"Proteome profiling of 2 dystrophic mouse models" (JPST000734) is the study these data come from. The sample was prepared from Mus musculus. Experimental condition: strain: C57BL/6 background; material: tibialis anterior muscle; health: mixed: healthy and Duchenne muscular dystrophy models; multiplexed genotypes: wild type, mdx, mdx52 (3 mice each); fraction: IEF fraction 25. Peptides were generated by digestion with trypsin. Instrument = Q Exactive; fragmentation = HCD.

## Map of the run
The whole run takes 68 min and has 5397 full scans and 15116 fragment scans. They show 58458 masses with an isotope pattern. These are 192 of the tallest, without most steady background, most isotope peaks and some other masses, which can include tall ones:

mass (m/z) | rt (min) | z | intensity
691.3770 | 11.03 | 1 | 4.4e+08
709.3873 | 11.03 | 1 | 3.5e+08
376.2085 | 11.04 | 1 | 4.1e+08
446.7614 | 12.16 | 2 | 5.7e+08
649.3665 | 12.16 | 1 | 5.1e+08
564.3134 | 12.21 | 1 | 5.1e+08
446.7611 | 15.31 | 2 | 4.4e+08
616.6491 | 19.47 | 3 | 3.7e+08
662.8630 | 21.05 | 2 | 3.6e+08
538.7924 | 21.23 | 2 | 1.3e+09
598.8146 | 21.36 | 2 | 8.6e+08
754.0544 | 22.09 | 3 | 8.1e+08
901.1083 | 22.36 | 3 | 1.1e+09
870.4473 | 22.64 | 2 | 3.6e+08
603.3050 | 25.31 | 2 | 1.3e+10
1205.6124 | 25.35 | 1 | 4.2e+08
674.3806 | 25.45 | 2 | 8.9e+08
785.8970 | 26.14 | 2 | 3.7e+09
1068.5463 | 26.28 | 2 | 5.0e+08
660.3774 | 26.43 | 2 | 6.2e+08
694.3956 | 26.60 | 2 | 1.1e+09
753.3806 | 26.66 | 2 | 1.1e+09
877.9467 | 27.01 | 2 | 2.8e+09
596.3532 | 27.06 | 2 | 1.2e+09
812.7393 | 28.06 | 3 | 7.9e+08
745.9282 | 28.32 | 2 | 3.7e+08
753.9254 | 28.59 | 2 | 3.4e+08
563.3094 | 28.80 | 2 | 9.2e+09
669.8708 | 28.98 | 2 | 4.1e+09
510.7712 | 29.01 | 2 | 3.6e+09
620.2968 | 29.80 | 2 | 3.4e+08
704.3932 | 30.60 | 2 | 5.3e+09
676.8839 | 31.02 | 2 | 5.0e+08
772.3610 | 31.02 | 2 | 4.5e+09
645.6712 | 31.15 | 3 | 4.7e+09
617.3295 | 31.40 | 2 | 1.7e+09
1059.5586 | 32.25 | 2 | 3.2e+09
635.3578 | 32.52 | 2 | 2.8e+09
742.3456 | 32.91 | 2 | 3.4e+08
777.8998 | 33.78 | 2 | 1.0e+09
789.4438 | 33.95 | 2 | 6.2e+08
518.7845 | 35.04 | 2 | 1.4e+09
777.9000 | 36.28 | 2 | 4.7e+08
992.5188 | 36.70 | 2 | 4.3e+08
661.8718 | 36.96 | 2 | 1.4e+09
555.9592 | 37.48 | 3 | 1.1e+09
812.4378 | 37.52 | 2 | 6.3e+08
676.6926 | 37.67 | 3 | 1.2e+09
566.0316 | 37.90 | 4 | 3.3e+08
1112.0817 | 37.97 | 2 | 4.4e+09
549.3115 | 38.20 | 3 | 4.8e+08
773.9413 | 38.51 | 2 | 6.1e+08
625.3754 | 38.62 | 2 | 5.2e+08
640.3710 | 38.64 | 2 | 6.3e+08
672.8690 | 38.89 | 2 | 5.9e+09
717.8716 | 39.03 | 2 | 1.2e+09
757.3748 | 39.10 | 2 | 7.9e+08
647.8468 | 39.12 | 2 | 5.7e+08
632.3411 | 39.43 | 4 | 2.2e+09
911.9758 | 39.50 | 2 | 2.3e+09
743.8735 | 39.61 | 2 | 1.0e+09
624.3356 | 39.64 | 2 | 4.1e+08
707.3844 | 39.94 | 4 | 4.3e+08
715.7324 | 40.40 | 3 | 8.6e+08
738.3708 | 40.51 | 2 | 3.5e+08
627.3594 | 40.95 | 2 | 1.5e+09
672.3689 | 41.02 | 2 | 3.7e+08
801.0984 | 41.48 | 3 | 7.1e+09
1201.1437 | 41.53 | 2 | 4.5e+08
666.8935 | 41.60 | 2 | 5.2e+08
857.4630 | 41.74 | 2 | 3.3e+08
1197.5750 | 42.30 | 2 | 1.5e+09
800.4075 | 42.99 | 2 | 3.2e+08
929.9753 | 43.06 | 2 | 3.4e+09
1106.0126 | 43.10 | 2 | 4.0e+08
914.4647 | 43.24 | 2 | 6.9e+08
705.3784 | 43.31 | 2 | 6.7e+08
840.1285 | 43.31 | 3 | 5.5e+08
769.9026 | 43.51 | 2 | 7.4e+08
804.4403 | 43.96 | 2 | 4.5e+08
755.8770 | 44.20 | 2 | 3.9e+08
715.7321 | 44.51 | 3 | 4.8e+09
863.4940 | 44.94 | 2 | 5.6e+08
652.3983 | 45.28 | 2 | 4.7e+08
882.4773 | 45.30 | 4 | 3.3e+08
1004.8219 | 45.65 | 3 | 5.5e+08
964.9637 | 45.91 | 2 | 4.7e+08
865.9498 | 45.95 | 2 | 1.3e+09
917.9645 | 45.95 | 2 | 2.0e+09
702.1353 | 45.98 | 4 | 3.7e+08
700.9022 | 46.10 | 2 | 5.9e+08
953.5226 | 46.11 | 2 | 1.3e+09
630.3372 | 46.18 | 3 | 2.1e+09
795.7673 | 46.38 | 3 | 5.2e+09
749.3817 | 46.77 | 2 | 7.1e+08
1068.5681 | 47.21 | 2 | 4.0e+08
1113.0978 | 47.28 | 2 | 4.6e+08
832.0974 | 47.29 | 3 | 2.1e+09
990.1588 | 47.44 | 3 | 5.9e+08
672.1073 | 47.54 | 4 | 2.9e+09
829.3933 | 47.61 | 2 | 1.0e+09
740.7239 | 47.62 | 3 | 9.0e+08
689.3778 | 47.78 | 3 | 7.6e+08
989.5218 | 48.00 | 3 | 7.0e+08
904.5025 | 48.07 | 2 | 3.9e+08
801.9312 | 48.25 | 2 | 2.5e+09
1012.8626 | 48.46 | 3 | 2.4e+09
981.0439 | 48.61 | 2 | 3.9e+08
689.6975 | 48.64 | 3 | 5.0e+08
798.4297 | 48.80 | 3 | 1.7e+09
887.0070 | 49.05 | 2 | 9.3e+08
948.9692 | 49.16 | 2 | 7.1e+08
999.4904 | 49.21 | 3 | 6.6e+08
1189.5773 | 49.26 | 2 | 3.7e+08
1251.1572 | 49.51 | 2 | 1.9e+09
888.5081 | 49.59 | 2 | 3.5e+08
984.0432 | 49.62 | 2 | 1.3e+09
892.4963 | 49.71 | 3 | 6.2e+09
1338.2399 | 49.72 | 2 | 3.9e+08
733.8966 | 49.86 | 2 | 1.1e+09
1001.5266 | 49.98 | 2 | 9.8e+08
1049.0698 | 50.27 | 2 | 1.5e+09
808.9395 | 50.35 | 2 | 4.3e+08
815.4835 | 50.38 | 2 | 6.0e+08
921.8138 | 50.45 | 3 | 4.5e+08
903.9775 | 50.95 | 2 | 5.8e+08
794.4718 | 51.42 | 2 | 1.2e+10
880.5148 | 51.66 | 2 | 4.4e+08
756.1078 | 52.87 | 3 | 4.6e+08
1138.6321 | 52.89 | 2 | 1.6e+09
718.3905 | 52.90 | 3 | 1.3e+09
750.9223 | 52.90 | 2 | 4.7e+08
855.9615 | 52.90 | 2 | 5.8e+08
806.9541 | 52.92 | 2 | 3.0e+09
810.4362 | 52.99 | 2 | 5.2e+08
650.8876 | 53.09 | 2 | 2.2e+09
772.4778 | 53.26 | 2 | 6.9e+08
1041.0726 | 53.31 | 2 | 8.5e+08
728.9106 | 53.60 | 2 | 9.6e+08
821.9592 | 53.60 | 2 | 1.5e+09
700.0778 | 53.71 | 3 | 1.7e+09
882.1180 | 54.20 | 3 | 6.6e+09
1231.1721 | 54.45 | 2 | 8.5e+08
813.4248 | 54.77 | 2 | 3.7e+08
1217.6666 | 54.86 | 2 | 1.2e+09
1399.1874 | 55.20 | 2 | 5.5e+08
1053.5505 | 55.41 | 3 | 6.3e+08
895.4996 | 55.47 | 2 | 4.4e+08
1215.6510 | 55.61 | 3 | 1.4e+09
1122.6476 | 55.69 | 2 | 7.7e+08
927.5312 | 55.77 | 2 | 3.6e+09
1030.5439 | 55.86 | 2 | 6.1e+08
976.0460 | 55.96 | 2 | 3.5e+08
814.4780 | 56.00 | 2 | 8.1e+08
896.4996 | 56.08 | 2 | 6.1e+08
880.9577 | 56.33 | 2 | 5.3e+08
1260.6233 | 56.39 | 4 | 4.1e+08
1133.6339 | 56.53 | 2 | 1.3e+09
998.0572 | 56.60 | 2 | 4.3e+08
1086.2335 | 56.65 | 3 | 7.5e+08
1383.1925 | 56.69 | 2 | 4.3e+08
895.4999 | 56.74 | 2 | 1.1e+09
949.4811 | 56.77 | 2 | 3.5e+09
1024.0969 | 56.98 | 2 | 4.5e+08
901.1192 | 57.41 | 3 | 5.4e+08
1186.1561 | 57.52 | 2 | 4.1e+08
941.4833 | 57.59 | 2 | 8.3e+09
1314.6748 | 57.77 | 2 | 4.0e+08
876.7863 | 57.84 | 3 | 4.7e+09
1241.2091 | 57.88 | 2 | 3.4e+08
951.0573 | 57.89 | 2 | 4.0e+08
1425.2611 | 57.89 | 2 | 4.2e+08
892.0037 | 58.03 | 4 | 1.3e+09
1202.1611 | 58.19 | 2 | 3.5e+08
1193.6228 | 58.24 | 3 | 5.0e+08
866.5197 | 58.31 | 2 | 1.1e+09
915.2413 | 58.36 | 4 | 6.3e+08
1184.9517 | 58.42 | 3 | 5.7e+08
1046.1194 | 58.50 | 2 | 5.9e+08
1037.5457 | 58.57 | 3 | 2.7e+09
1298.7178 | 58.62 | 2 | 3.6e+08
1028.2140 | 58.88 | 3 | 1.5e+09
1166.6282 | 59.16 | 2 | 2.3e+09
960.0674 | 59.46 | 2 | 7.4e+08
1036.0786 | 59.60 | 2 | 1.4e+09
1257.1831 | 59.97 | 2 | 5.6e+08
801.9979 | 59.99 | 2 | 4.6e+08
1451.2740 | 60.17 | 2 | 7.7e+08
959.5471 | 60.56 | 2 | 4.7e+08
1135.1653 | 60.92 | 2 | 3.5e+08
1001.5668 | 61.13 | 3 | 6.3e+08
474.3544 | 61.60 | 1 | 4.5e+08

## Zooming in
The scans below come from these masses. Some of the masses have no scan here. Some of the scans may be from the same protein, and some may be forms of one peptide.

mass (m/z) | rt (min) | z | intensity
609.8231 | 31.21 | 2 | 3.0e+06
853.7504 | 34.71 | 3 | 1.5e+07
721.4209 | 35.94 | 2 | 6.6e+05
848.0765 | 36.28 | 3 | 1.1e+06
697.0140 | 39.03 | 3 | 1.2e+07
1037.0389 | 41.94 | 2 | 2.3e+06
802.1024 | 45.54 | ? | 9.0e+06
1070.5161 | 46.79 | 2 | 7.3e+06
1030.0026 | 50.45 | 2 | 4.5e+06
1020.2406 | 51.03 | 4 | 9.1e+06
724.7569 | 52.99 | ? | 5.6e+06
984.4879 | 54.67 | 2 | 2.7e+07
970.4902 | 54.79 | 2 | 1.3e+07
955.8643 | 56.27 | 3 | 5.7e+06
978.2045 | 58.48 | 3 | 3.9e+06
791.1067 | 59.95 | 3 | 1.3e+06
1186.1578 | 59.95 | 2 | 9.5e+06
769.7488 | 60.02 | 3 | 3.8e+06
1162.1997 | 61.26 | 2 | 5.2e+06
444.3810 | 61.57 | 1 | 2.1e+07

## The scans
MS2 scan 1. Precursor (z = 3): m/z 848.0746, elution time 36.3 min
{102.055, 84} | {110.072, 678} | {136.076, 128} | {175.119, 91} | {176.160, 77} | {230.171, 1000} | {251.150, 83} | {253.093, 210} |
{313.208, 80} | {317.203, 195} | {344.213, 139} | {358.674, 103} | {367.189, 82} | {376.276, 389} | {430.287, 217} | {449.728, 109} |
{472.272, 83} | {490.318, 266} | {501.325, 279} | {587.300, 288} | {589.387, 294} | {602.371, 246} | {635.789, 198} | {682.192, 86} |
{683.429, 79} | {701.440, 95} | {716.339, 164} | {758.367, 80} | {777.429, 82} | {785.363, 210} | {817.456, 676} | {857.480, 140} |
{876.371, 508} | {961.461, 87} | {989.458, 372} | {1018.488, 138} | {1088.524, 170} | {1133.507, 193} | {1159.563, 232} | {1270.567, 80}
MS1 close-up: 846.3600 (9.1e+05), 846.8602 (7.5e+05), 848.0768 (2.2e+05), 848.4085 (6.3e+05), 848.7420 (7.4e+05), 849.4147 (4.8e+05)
Putative peptide: (tmt)-NQDEC(cam)IVALHDC(cam)N(-nh3)GDVNK(tmt) (70%)
What each peak is: 102.055 -> imm. E, 110.072 -> imm. H, 230.171 -> tag ion, 251.150 -> int. LH, 253.093 -> int. HD, 344.213 -> b1, 376.276 -> y1, 472.272 -> b2, 490.318 -> y2, 587.300 -> b3, 589.387 -> y3, 635.789 -> y9²⁺, 716.339 -> b4, 876.371 -> b5, 961.461 -> a6, 989.458 -> b6, 1018.488 -> y7, 1088.524 -> b7, 1133.507 -> y8, 1159.563 -> b8, 1270.567 -> y9

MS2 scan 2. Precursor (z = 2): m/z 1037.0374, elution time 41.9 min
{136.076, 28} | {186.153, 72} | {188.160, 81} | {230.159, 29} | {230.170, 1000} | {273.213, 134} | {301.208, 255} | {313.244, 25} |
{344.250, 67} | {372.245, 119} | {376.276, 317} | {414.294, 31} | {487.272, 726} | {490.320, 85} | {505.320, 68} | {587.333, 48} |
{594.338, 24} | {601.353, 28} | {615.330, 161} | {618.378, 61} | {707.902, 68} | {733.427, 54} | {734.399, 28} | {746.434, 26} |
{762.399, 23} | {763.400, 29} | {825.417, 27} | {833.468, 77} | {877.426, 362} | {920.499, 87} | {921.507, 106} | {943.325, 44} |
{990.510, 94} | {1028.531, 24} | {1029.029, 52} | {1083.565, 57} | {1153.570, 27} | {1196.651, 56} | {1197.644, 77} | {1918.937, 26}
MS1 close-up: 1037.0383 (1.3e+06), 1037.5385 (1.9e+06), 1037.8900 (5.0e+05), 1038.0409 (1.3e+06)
Putative peptide: (tmt)-AADQFDLYSSQQNK(tmt) (99%)
What each peak is: 136.076 -> imm. Y, 230.170 -> tag ion, 273.213 -> a1, 301.208 -> b1, 344.250 -> a2, 372.245 -> b2, 376.276 -> y1, 487.272 -> b3, 490.320 -> y2, 587.333 -> a4, 601.353 -> y3-NH3, 615.330 -> b4, 618.378 -> y3, 746.434 -> y4, 762.399 -> b5, 833.468 -> y5, 877.426 -> b6, 920.499 -> y6, 990.510 -> b7, 1028.531 -> precursor-NH3²⁺, 1029.029 -> precursor-NH3²⁺+i, 1083.565 -> y7, 1153.570 -> b8, 1196.651 -> y8, 1197.644 -> y8+i

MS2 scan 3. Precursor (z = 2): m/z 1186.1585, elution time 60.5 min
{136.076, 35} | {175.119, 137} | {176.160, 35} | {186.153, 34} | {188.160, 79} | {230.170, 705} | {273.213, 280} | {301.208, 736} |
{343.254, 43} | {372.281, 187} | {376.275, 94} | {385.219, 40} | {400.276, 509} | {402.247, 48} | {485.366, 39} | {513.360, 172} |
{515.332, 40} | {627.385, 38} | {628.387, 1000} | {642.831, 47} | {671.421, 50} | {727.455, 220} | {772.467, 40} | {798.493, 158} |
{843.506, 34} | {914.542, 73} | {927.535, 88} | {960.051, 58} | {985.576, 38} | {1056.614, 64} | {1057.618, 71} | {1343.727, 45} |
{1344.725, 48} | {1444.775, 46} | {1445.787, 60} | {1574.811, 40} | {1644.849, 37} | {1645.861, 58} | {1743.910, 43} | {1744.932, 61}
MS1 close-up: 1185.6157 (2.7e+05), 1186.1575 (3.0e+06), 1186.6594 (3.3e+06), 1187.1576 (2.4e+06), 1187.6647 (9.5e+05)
Putative peptide: (tmt)-AVLDVAETGTEAAAATGVIGGIR (99%)
What each peak is: 175.119 -> y1, 230.170 -> tag ion, 273.213 -> a1, 301.208 -> b1, 372.281 -> a2, 385.219 -> y4-NH3, 400.276 -> b2, 402.247 -> y4, 485.366 -> a3, 513.360 -> b3, 515.332 -> y5, 628.387 -> b4, 671.421 -> y7, 727.455 -> b5, 772.467 -> y8, 798.493 -> b6, 843.506 -> y9, 914.542 -> y10, 927.535 -> b7, 985.576 -> y11, 1056.614 -> y12, 1057.618 -> y12+i, 1343.727 -> y15, 1344.725 -> y15+i, 1444.775 -> y16, 1445.787 -> y16+i, 1644.849 -> y18, 1645.861 -> y18+i, 1743.910 -> y19

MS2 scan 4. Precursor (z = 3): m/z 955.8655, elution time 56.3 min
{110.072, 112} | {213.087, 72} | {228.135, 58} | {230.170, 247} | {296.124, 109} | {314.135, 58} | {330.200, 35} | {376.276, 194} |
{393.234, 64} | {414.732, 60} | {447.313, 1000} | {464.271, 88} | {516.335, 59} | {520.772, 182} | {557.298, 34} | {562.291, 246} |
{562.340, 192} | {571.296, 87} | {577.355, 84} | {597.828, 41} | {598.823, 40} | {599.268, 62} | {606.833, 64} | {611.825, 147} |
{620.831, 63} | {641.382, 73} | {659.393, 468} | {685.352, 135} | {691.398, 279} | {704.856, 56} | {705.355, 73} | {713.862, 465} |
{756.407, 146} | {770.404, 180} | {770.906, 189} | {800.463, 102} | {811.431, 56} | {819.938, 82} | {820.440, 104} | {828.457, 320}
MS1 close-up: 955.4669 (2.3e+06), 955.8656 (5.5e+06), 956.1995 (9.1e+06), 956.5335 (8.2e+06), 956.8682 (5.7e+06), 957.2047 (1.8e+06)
Putative peptide: (tmt)-YALNHPDTVEGLVLINIDPN(deam)AK(tmt) (99%)
What each peak is: 110.072 -> imm. H, 213.087 -> int. PD, 228.135 -> int. LN, 230.170 -> tag ion, 296.124 -> int. PDT-H2O, 314.135 -> int. PDT, 330.200 -> y4²⁺, 376.276 -> y1, 393.234 -> b1, 414.732 -> b5²⁺, 447.313 -> y2, 464.271 -> b2, 520.772 -> b7²⁺, 562.291 -> b8-H2O²⁺, 562.340 -> y3, 571.296 -> b8²⁺, 577.355 -> b3, 599.268 -> int. PDTVEG, 611.825 -> b9-H2O²⁺, 620.831 -> b9²⁺, 641.382 -> y4-H2O, 659.393 -> y4, 685.352 -> b10²⁺, 691.398 -> b4, 704.856 -> b11-H2O²⁺, 705.355 -> b11-NH3²⁺, 713.862 -> b11²⁺, 756.407 -> y5-H2O, 770.404 -> b12²⁺, 770.906 -> b12²⁺+i, 800.463 -> a5, 811.431 -> b5-NH3, 819.938 -> b13²⁺, 820.440 -> b13²⁺+i, 828.457 -> b5

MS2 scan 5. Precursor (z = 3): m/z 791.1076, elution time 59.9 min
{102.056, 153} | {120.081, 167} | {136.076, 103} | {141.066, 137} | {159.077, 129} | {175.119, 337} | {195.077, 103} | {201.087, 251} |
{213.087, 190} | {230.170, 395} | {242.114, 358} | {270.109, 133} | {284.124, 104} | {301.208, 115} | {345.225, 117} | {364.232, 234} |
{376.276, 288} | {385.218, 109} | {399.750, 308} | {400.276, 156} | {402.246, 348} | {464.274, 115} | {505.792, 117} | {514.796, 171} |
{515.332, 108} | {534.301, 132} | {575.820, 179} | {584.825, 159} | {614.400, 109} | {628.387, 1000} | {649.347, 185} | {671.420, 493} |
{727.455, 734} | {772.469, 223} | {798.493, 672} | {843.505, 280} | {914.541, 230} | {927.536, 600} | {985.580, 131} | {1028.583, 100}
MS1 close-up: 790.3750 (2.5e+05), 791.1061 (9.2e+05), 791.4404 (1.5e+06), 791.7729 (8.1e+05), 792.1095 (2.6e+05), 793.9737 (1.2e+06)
The same neutral mass as scan 3, at another charge. Shared peaks include that scan's y1, y4, y5, y7, y8, y9, y10 and y11.
Putative peptide: (tmt)-AVLDVAETGTEAAAATGVIGGIR (99%)
What each peak is: 102.056 -> imm. E, 141.066 -> int. TG-H2O, 159.077 -> int. TG, 175.119 -> y1, 201.087 -> int. AE, 230.170 -> tag ion, 301.208 -> b1, 345.225 -> y3, 385.218 -> y4-NH3, 400.276 -> b2, 402.246 -> y4, 515.332 -> y5, 584.825 -> y13-NH3²⁺, 614.400 -> y6, 628.387 -> b4, 671.420 -> y7, 727.455 -> b5, 772.469 -> y8, 798.493 -> b6, 843.505 -> y9, 914.541 -> y10, 927.536 -> b7, 985.580 -> y11, 1028.583 -> b8

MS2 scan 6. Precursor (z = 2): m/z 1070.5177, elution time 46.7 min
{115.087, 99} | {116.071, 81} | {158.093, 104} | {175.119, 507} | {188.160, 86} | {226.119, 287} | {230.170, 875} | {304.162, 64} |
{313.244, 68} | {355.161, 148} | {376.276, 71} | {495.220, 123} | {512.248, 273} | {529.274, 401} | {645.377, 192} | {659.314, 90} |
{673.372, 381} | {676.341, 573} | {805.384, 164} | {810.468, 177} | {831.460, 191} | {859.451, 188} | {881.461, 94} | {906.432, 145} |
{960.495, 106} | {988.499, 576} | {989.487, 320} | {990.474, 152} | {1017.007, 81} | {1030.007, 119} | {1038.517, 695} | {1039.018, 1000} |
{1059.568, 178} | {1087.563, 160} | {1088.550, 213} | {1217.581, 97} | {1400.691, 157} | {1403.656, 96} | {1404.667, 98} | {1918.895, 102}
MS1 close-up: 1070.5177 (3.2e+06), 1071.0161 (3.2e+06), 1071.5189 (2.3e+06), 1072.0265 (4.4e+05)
Putative peptide: (tmt)-TNK(succ)WEVM(ox)TEFPQER (90%)
What each peak is: 158.093 -> y1-NH3, 175.119 -> y1, 226.119 -> int. PQ, 230.170 -> tag ion, 304.162 -> y2, 355.161 -> int. PQE, 512.248 -> y4-NH3, 529.274 -> y4, 645.377 -> a3, 659.314 -> y5-NH3, 673.372 -> b3, 676.341 -> y5, 805.384 -> y6, 831.460 -> a4, 859.451 -> b4, 906.432 -> y7, 960.495 -> a5, 988.499 -> b5, 1038.517 -> precursor-CH4SO²⁺, 1039.018 -> precursor-CH4SO²⁺+i, 1059.568 -> a6, 1087.563 -> b6, 1217.581 -> b7-NH3, 1400.691 -> b9-CH4SO, 1403.656 -> y11-CH4SO, 1404.667 -> y11-CH4SO+i

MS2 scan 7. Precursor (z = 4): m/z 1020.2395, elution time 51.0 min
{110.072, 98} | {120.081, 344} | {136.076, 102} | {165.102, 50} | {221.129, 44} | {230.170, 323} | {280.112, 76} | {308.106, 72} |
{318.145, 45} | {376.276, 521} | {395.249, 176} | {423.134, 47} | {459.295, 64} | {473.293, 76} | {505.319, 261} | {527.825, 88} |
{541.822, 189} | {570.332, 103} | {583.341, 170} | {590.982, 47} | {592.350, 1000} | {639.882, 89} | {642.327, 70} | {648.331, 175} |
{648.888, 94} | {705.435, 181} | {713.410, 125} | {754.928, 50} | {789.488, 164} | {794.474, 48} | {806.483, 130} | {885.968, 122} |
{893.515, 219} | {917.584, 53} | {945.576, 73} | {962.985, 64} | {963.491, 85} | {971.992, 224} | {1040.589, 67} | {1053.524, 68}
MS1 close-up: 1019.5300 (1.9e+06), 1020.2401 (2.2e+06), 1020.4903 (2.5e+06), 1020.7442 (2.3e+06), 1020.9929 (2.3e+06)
Putative peptide: (tmt)-K(tmt)SDGVHTIETEDGDYM(ox)FC(cam)FDNTFSTISEK(tmt) at M+1 (85%); (tmt)-K(tmt)SDGVHTIETEDGDYM(ox)FC(cam)FDN(deam)TFSTISEK(tmt) (10%)
Either deamidation, or the instrument picked a heavier isotope.
What each peak is (best match): 110.072 -> imm. H, 120.081 -> imm. F, 136.076 -> imm. Y, 230.170 -> tag ion, 280.112 -> int. FC(cam)-CO, 308.106 -> int. FC(cam), 376.276 -> y1, 395.249 -> b3²⁺, 423.134 -> int. C(cam)FD, 473.293 -> b5²⁺, 505.319 -> y2, 541.822 -> b6²⁺, 583.341 -> b7-H2O²⁺, 590.982 -> b12³⁺, 592.350 -> y3, 639.882 -> b8-H2O²⁺, 648.331 -> b14³⁺, 648.888 -> b8²⁺, 705.435 -> y4, 713.410 -> b9²⁺, 754.928 -> b10-H2O²⁺, 789.488 -> b3, 806.483 -> y5, 885.968 -> b12²⁺, 893.515 -> y6, 917.584 -> a5, 945.576 -> b5, 962.985 -> b14-H2O²⁺, 963.491 -> b14-H2O²⁺+i, 971.992 -> b14²⁺, 1040.589 -> y7, 1053.524 -> b15²⁺

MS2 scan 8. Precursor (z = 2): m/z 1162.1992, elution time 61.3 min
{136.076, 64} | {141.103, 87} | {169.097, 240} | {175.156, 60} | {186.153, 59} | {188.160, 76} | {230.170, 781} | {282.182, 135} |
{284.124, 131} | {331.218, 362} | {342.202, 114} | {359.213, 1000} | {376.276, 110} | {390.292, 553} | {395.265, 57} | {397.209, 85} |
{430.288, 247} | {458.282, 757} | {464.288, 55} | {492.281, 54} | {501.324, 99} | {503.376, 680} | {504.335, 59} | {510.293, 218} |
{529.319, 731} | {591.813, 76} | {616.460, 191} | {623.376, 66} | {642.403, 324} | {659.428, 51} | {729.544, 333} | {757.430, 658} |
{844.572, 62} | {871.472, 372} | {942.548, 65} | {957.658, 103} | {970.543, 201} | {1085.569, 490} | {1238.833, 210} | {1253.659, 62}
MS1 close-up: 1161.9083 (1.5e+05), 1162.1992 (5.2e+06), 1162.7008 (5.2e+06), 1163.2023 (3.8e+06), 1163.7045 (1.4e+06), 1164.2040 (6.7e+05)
Putative peptide: not identified

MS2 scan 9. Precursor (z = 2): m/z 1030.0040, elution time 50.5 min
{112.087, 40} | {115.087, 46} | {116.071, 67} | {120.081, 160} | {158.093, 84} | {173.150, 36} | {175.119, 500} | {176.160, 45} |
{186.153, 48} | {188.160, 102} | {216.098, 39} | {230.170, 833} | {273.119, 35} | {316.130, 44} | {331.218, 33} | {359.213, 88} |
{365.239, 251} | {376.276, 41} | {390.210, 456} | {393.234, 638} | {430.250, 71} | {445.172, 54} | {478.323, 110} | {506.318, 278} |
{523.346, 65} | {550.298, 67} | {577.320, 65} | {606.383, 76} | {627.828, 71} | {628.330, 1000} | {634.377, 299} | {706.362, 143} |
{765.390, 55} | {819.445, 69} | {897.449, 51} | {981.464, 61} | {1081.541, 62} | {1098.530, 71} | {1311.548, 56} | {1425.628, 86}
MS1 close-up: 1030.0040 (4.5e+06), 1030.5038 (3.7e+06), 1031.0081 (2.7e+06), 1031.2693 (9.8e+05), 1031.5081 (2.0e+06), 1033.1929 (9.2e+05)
Putative peptide: (tmt)-YIQPW(diox)ESEFIDSQR (85%)
What each peak is: 112.087 -> imm. R-NH3, 120.081 -> imm. F, 158.093 -> y1-NH3, 175.119 -> y1, 216.098 -> int. SQ, 230.170 -> tag ion, 316.130 -> int. PW(diox), 365.239 -> a1, 390.210 -> y3, 393.234 -> b1, 445.172 -> int. PW(diox)E, 478.323 -> a2, 506.318 -> b2, 606.383 -> a3, 634.377 -> b3, 765.390 -> y6, 981.464 -> y8, 1311.548 -> y10-NH3, 1425.628 -> y11

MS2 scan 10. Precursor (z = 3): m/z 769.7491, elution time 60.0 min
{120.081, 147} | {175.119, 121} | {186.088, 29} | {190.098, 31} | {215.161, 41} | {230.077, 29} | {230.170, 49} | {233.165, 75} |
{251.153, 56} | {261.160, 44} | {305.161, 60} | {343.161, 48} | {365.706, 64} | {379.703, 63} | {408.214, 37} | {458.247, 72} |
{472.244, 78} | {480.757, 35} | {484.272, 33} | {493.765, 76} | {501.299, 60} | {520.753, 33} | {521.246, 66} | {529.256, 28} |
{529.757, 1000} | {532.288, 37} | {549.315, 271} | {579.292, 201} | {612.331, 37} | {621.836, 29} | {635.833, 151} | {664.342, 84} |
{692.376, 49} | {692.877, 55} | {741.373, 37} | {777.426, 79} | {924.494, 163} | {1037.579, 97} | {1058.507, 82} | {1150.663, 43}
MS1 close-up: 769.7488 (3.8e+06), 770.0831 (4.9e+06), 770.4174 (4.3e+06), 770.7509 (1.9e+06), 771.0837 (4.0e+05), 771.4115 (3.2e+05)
Putative peptide: (tmt)-RDQEGQDVLLFIDNIFR (99%)
What each peak is: 120.081 -> imm. F, 175.119 -> y1, 186.088 -> int. GQ, 230.077 -> int. DN, 230.170 -> tag ion, 233.165 -> int. LF-CO, 251.153 -> b2²⁺, 261.160 -> int. LF, 305.161 -> y2-NH3, 343.161 -> int. QDV, 379.703 -> b4²⁺, 408.214 -> b5²⁺, 472.244 -> b6²⁺, 484.272 -> b2-NH3, 501.299 -> b2, 520.753 -> b7-H2O²⁺, 521.246 -> b7-NH3²⁺, 529.757 -> b7²⁺, 532.288 -> y4-NH3, 549.315 -> y4, 579.292 -> b8²⁺, 612.331 -> b3-NH3, 635.833 -> b9²⁺, 664.342 -> y5, 692.376 -> b10²⁺, 692.877 -> b10²⁺+i, 741.373 -> b4-NH3, 777.426 -> y6, 924.494 -> y7, 1037.579 -> y8, 1058.507 -> b7, 1150.663 -> y9

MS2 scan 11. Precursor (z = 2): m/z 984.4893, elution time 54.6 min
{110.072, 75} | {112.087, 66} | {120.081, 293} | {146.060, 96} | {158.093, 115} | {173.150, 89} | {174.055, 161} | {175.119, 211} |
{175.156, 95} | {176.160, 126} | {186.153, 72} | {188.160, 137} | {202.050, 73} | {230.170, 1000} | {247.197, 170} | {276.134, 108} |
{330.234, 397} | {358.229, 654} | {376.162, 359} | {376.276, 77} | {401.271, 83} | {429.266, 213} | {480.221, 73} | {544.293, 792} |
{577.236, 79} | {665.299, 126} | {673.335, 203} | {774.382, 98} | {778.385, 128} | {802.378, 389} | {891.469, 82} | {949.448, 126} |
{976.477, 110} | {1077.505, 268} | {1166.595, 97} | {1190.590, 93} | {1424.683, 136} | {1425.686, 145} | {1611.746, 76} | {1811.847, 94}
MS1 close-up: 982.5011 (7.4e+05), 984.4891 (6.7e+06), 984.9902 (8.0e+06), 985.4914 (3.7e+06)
Putative peptide: (tmt)-QADEEFQILANSW(diox)R (90%)
What each peak is: 112.087 -> imm. R-NH3, 120.081 -> imm. F, 158.093 -> y1-NH3, 175.119 -> y1, 230.170 -> tag ion, 276.134 -> int. FQ, 330.234 -> a1, 358.229 -> b1, 376.162 -> y2-NH3, 401.271 -> a2, 429.266 -> b2, 480.221 -> y3, 544.293 -> b3, 577.236 -> y4-NH3, 665.299 -> y5, 673.335 -> b4, 774.382 -> a5, 778.385 -> y6, 802.378 -> b5, 891.469 -> y7, 949.448 -> b6, 1077.505 -> b7, 1166.595 -> y9, 1190.590 -> b8, 1424.683 -> y11, 1425.686 -> y11+i

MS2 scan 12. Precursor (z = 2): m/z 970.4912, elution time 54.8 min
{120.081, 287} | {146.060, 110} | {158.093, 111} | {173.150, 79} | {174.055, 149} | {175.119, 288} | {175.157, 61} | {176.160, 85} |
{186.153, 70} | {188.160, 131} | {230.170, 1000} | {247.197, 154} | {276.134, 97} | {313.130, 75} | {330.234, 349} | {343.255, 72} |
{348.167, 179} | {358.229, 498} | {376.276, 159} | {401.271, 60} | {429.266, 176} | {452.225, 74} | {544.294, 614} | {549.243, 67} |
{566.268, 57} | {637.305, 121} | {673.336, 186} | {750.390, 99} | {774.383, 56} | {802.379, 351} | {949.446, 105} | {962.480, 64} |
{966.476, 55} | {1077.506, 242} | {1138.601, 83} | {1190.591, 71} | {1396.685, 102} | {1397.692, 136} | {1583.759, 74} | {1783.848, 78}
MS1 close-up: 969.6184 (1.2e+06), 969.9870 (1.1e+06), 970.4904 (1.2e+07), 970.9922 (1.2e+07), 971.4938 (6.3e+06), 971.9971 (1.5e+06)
Relative to scan 11, the neutral mass is about 28.00 Da lighter. The peaks in common include that scan's b2, b3, b4, b5, b6, b7, b8 and y1. Shifted by that mass: that scan's y3 to 452.225, y5 to 637.305, y6 to 750.390, y9 to 1138.601, y11 to 1396.685.
Putative peptide: (tmt)-QADEEFQILANSW(kyn)R (90%)
What each peak is: 120.081 -> imm. F, 158.093 -> y1-NH3, 175.119 -> y1, 230.170 -> tag ion, 276.134 -> int. FQ, 330.234 -> a1, 348.167 -> y2-NH3, 358.229 -> b1, 401.271 -> a2, 429.266 -> b2, 452.225 -> y3, 544.294 -> b3, 549.243 -> y4-NH3, 566.268 -> y4, 637.305 -> y5, 673.336 -> b4, 750.390 -> y6, 774.383 -> a5, 802.379 -> b5, 949.446 -> b6, 1077.506 -> b7, 1138.601 -> y9, 1190.591 -> b8, 1396.685 -> y11, 1397.692 -> y11+i

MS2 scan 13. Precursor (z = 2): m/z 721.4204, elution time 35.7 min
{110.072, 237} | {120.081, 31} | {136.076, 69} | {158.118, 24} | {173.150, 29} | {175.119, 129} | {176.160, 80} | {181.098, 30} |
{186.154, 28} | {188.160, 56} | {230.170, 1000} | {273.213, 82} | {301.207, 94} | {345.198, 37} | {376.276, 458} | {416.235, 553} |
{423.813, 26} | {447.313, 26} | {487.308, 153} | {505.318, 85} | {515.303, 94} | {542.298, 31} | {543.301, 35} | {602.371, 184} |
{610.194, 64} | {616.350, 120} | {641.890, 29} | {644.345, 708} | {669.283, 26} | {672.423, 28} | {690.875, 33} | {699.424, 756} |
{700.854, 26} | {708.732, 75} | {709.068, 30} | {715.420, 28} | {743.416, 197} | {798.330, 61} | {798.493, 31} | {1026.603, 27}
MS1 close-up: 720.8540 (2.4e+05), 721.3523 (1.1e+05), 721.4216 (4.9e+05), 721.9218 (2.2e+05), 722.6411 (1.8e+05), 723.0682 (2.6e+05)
Putative peptide: (tmt)-ADVEVPPEK(tmt) (99%)
What each peak is: 230.170 -> tag ion, 273.213 -> a1, 301.207 -> b1, 376.276 -> y1, 416.235 -> b2, 487.308 -> a3, 505.318 -> y2, 515.303 -> b3, 602.371 -> y3, 616.350 -> a4, 644.345 -> b4, 699.424 -> y4, 715.420 -> a5, 743.416 -> b5, 798.493 -> y5, 1026.603 -> y7

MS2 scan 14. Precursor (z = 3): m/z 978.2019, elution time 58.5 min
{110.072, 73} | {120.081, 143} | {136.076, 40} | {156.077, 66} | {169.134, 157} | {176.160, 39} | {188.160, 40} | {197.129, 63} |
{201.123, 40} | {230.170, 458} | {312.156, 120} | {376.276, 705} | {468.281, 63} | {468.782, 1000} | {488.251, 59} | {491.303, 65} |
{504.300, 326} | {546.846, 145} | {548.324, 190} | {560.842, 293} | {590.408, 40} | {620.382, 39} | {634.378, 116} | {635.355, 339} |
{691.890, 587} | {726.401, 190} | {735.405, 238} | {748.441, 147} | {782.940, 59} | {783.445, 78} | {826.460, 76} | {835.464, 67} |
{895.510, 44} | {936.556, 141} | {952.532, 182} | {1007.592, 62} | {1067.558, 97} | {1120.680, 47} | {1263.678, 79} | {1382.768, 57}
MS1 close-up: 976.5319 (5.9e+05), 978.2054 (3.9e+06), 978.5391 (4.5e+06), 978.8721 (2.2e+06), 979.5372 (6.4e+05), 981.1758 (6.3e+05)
Putative peptide: (tmt)-AK(tmt)YDAIFDSLSPVDGFLSGDK(tmt) (99%)
What each peak is: 120.081 -> imm. F, 136.076 -> imm. Y, 169.134 -> int. PV-CO, 197.129 -> int. PV, 201.123 -> int. SL, 230.170 -> tag ion, 312.156 -> int. PVD, 376.276 -> y1, 468.782 -> b4²⁺, 491.303 -> y2, 504.300 -> b5²⁺, 548.324 -> y3, 560.842 -> b6²⁺, 634.378 -> b7²⁺, 635.355 -> y4, 691.890 -> b8²⁺, 726.401 -> b9-H2O²⁺, 735.405 -> b9²⁺, 748.441 -> y5, 782.940 -> b10-H2O²⁺, 783.445 -> b10-H2O²⁺+i, 826.460 -> b11-H2O²⁺, 835.464 -> b11²⁺, 895.510 -> y6, 936.556 -> b4, 952.532 -> y7, 1007.592 -> b5, 1067.558 -> y8, 1120.680 -> b6, 1263.678 -> y10, 1382.768 -> b8

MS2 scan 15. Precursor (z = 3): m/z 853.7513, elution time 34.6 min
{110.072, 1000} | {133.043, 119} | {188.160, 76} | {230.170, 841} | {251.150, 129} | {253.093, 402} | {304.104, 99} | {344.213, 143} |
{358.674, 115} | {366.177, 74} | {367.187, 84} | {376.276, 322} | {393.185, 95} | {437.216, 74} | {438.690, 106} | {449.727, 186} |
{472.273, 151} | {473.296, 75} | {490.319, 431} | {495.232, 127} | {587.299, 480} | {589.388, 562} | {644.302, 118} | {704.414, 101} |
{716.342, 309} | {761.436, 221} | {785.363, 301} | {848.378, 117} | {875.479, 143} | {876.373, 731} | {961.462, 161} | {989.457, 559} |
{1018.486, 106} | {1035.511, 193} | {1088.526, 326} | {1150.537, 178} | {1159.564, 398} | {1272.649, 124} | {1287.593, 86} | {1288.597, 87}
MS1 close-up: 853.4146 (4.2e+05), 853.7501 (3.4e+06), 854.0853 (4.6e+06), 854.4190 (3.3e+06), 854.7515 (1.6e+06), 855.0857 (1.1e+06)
Putative peptide: (tmt)-NQDEC(cam)IVALHDC(cam)NGDVNK(tmt) (99%)
What each peak is: 110.072 -> imm. H, 133.043 -> imm. C(cam), 230.170 -> tag ion, 251.150 -> int. LH, 253.093 -> int. HD, 344.213 -> b1, 366.177 -> int. LHD, 376.276 -> y1, 437.216 -> int. ALHD, 472.273 -> b2, 473.296 -> y2-NH3, 490.319 -> y2, 587.299 -> b3, 589.388 -> y3, 644.302 -> y9²⁺, 704.414 -> y4, 716.342 -> b4, 761.436 -> y5, 848.378 -> a5, 875.479 -> y6, 876.373 -> b5, 961.462 -> a6, 989.457 -> b6, 1018.486 -> y7-NH3, 1035.511 -> y7, 1088.526 -> b7, 1150.537 -> y8, 1159.564 -> b8, 1272.649 -> b9, 1287.593 -> y9, 1288.597 -> y9+i

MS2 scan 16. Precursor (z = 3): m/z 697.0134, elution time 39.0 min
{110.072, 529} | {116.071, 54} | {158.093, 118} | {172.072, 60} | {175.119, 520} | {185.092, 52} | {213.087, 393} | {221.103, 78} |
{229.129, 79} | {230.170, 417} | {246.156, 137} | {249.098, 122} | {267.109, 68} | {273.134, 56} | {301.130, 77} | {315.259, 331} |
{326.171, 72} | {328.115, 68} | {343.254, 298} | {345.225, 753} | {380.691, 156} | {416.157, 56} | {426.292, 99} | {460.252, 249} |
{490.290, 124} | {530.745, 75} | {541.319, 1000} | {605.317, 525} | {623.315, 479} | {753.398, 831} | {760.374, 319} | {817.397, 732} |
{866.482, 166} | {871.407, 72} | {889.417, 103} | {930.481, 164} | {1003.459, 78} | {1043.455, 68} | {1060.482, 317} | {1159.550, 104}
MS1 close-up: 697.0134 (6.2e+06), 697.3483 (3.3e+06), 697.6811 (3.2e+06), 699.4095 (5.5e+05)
Putative peptide: (tmt)-IM(ox)DPN(deam)IVGNEHYDVAR (95%)
What each peak is: 110.072 -> imm. H, 158.093 -> y1-NH3, 172.072 -> int. GN, 175.119 -> y1, 185.092 -> int. DP-CO, 213.087 -> int. DP, 229.129 -> y2-NH3, 230.170 -> tag ion, 246.156 -> y2, 249.098 -> int. EH-H2O, 267.109 -> int. EH, 273.134 -> int. HY-CO, 301.130 -> int. HY, 315.259 -> a1, 326.171 -> int. PN(deam)I, 328.115 -> int. DPN(deam), 343.254 -> b1, 345.225 -> y3, 380.691 -> y6²⁺, 416.157 -> int. HYD, 426.292 -> b2-CH4SO, 460.252 -> y4, 490.290 -> b2, 530.745 -> y9²⁺, 541.319 -> b3-CH4SO, 605.317 -> b3, 623.315 -> y5, 753.398 -> b5-CH4SO, 760.374 -> y6, 817.397 -> b5, 866.482 -> b6-CH4SO, 871.407 -> y7-H2O, 889.417 -> y7, 930.481 -> b6, 1003.459 -> y8, 1043.455 -> y9-NH3, 1060.482 -> y9, 1159.550 -> y10

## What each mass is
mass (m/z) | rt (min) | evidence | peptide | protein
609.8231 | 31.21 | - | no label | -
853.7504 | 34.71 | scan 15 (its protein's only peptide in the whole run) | (tmt)-NQDEC(cam)IVALHDC(cam)NGDVNK(tmt) | Ubap2 (rests on one peptide)
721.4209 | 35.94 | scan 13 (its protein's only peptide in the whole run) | (tmt)-ADVEVPPEK(tmt) | Aebp1 (rests on one peptide)
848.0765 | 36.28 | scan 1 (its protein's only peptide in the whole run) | (tmt)-NQDEC(cam)IVALHDC(cam)N(-nh3)GDVNK(tmt) (uncertain) | Ubap2, if the peptide is right (rests on one peptide)
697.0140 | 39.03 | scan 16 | (tmt)-IM(ox)DPN(deam)IVGNEHYDVAR | Atp5f1b
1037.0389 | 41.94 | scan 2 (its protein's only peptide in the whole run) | (tmt)-AADQFDLYSSQQNK(tmt) | UPF0461 protein C5orf24 homolog (Q80X32) (rests on one peptide)
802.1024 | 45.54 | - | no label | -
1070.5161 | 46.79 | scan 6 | (tmt)-TNK(succ)WEVM(ox)TEFPQER | Klhl41
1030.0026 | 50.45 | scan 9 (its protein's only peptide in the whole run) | (tmt)-YIQPW(diox)ESEFIDSQR | Prpf8 (rests on one peptide)
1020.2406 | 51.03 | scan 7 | (tmt)-K(tmt)SDGVHTIETEDGDYM(ox)FC(cam)FDNTFSTISEK(tmt) at M+1 | Tmed5
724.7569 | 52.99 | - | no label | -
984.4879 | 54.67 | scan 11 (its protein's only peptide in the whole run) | (tmt)-QADEEFQILANSW(diox)R | Magt1 (rests on one peptide)
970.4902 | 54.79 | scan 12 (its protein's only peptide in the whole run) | (tmt)-QADEEFQILANSW(kyn)R | Magt1 (rests on one peptide)
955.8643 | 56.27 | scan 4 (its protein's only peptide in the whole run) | (tmt)-YALNHPDTVEGLVLINIDPN(deam)AK(tmt) | Ndrg2 (rests on one peptide)
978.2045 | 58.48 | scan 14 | (tmt)-AK(tmt)YDAIFDSLSPVDGFLSGDK(tmt) | Eps15
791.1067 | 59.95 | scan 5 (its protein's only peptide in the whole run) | (tmt)-AVLDVAETGTEAAAATGVIGGIR | Serpina3k (rests on one peptide)
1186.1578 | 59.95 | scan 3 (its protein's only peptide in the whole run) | (tmt)-AVLDVAETGTEAAAATGVIGGIR | Serpina3k (rests on one peptide)
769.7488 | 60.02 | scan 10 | (tmt)-RDQEGQDVLLFIDNIFR | Atp5f1b
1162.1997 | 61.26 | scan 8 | no label | -
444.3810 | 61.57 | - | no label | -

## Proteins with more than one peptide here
- Scans 10 and 16: 2 peptides of ATP synthase F(1) complex catalytic subunit beta, mitochondrial (Atp5f1b, P56480). These scans cover residues 294-310 and 407-422 of its 529 residues.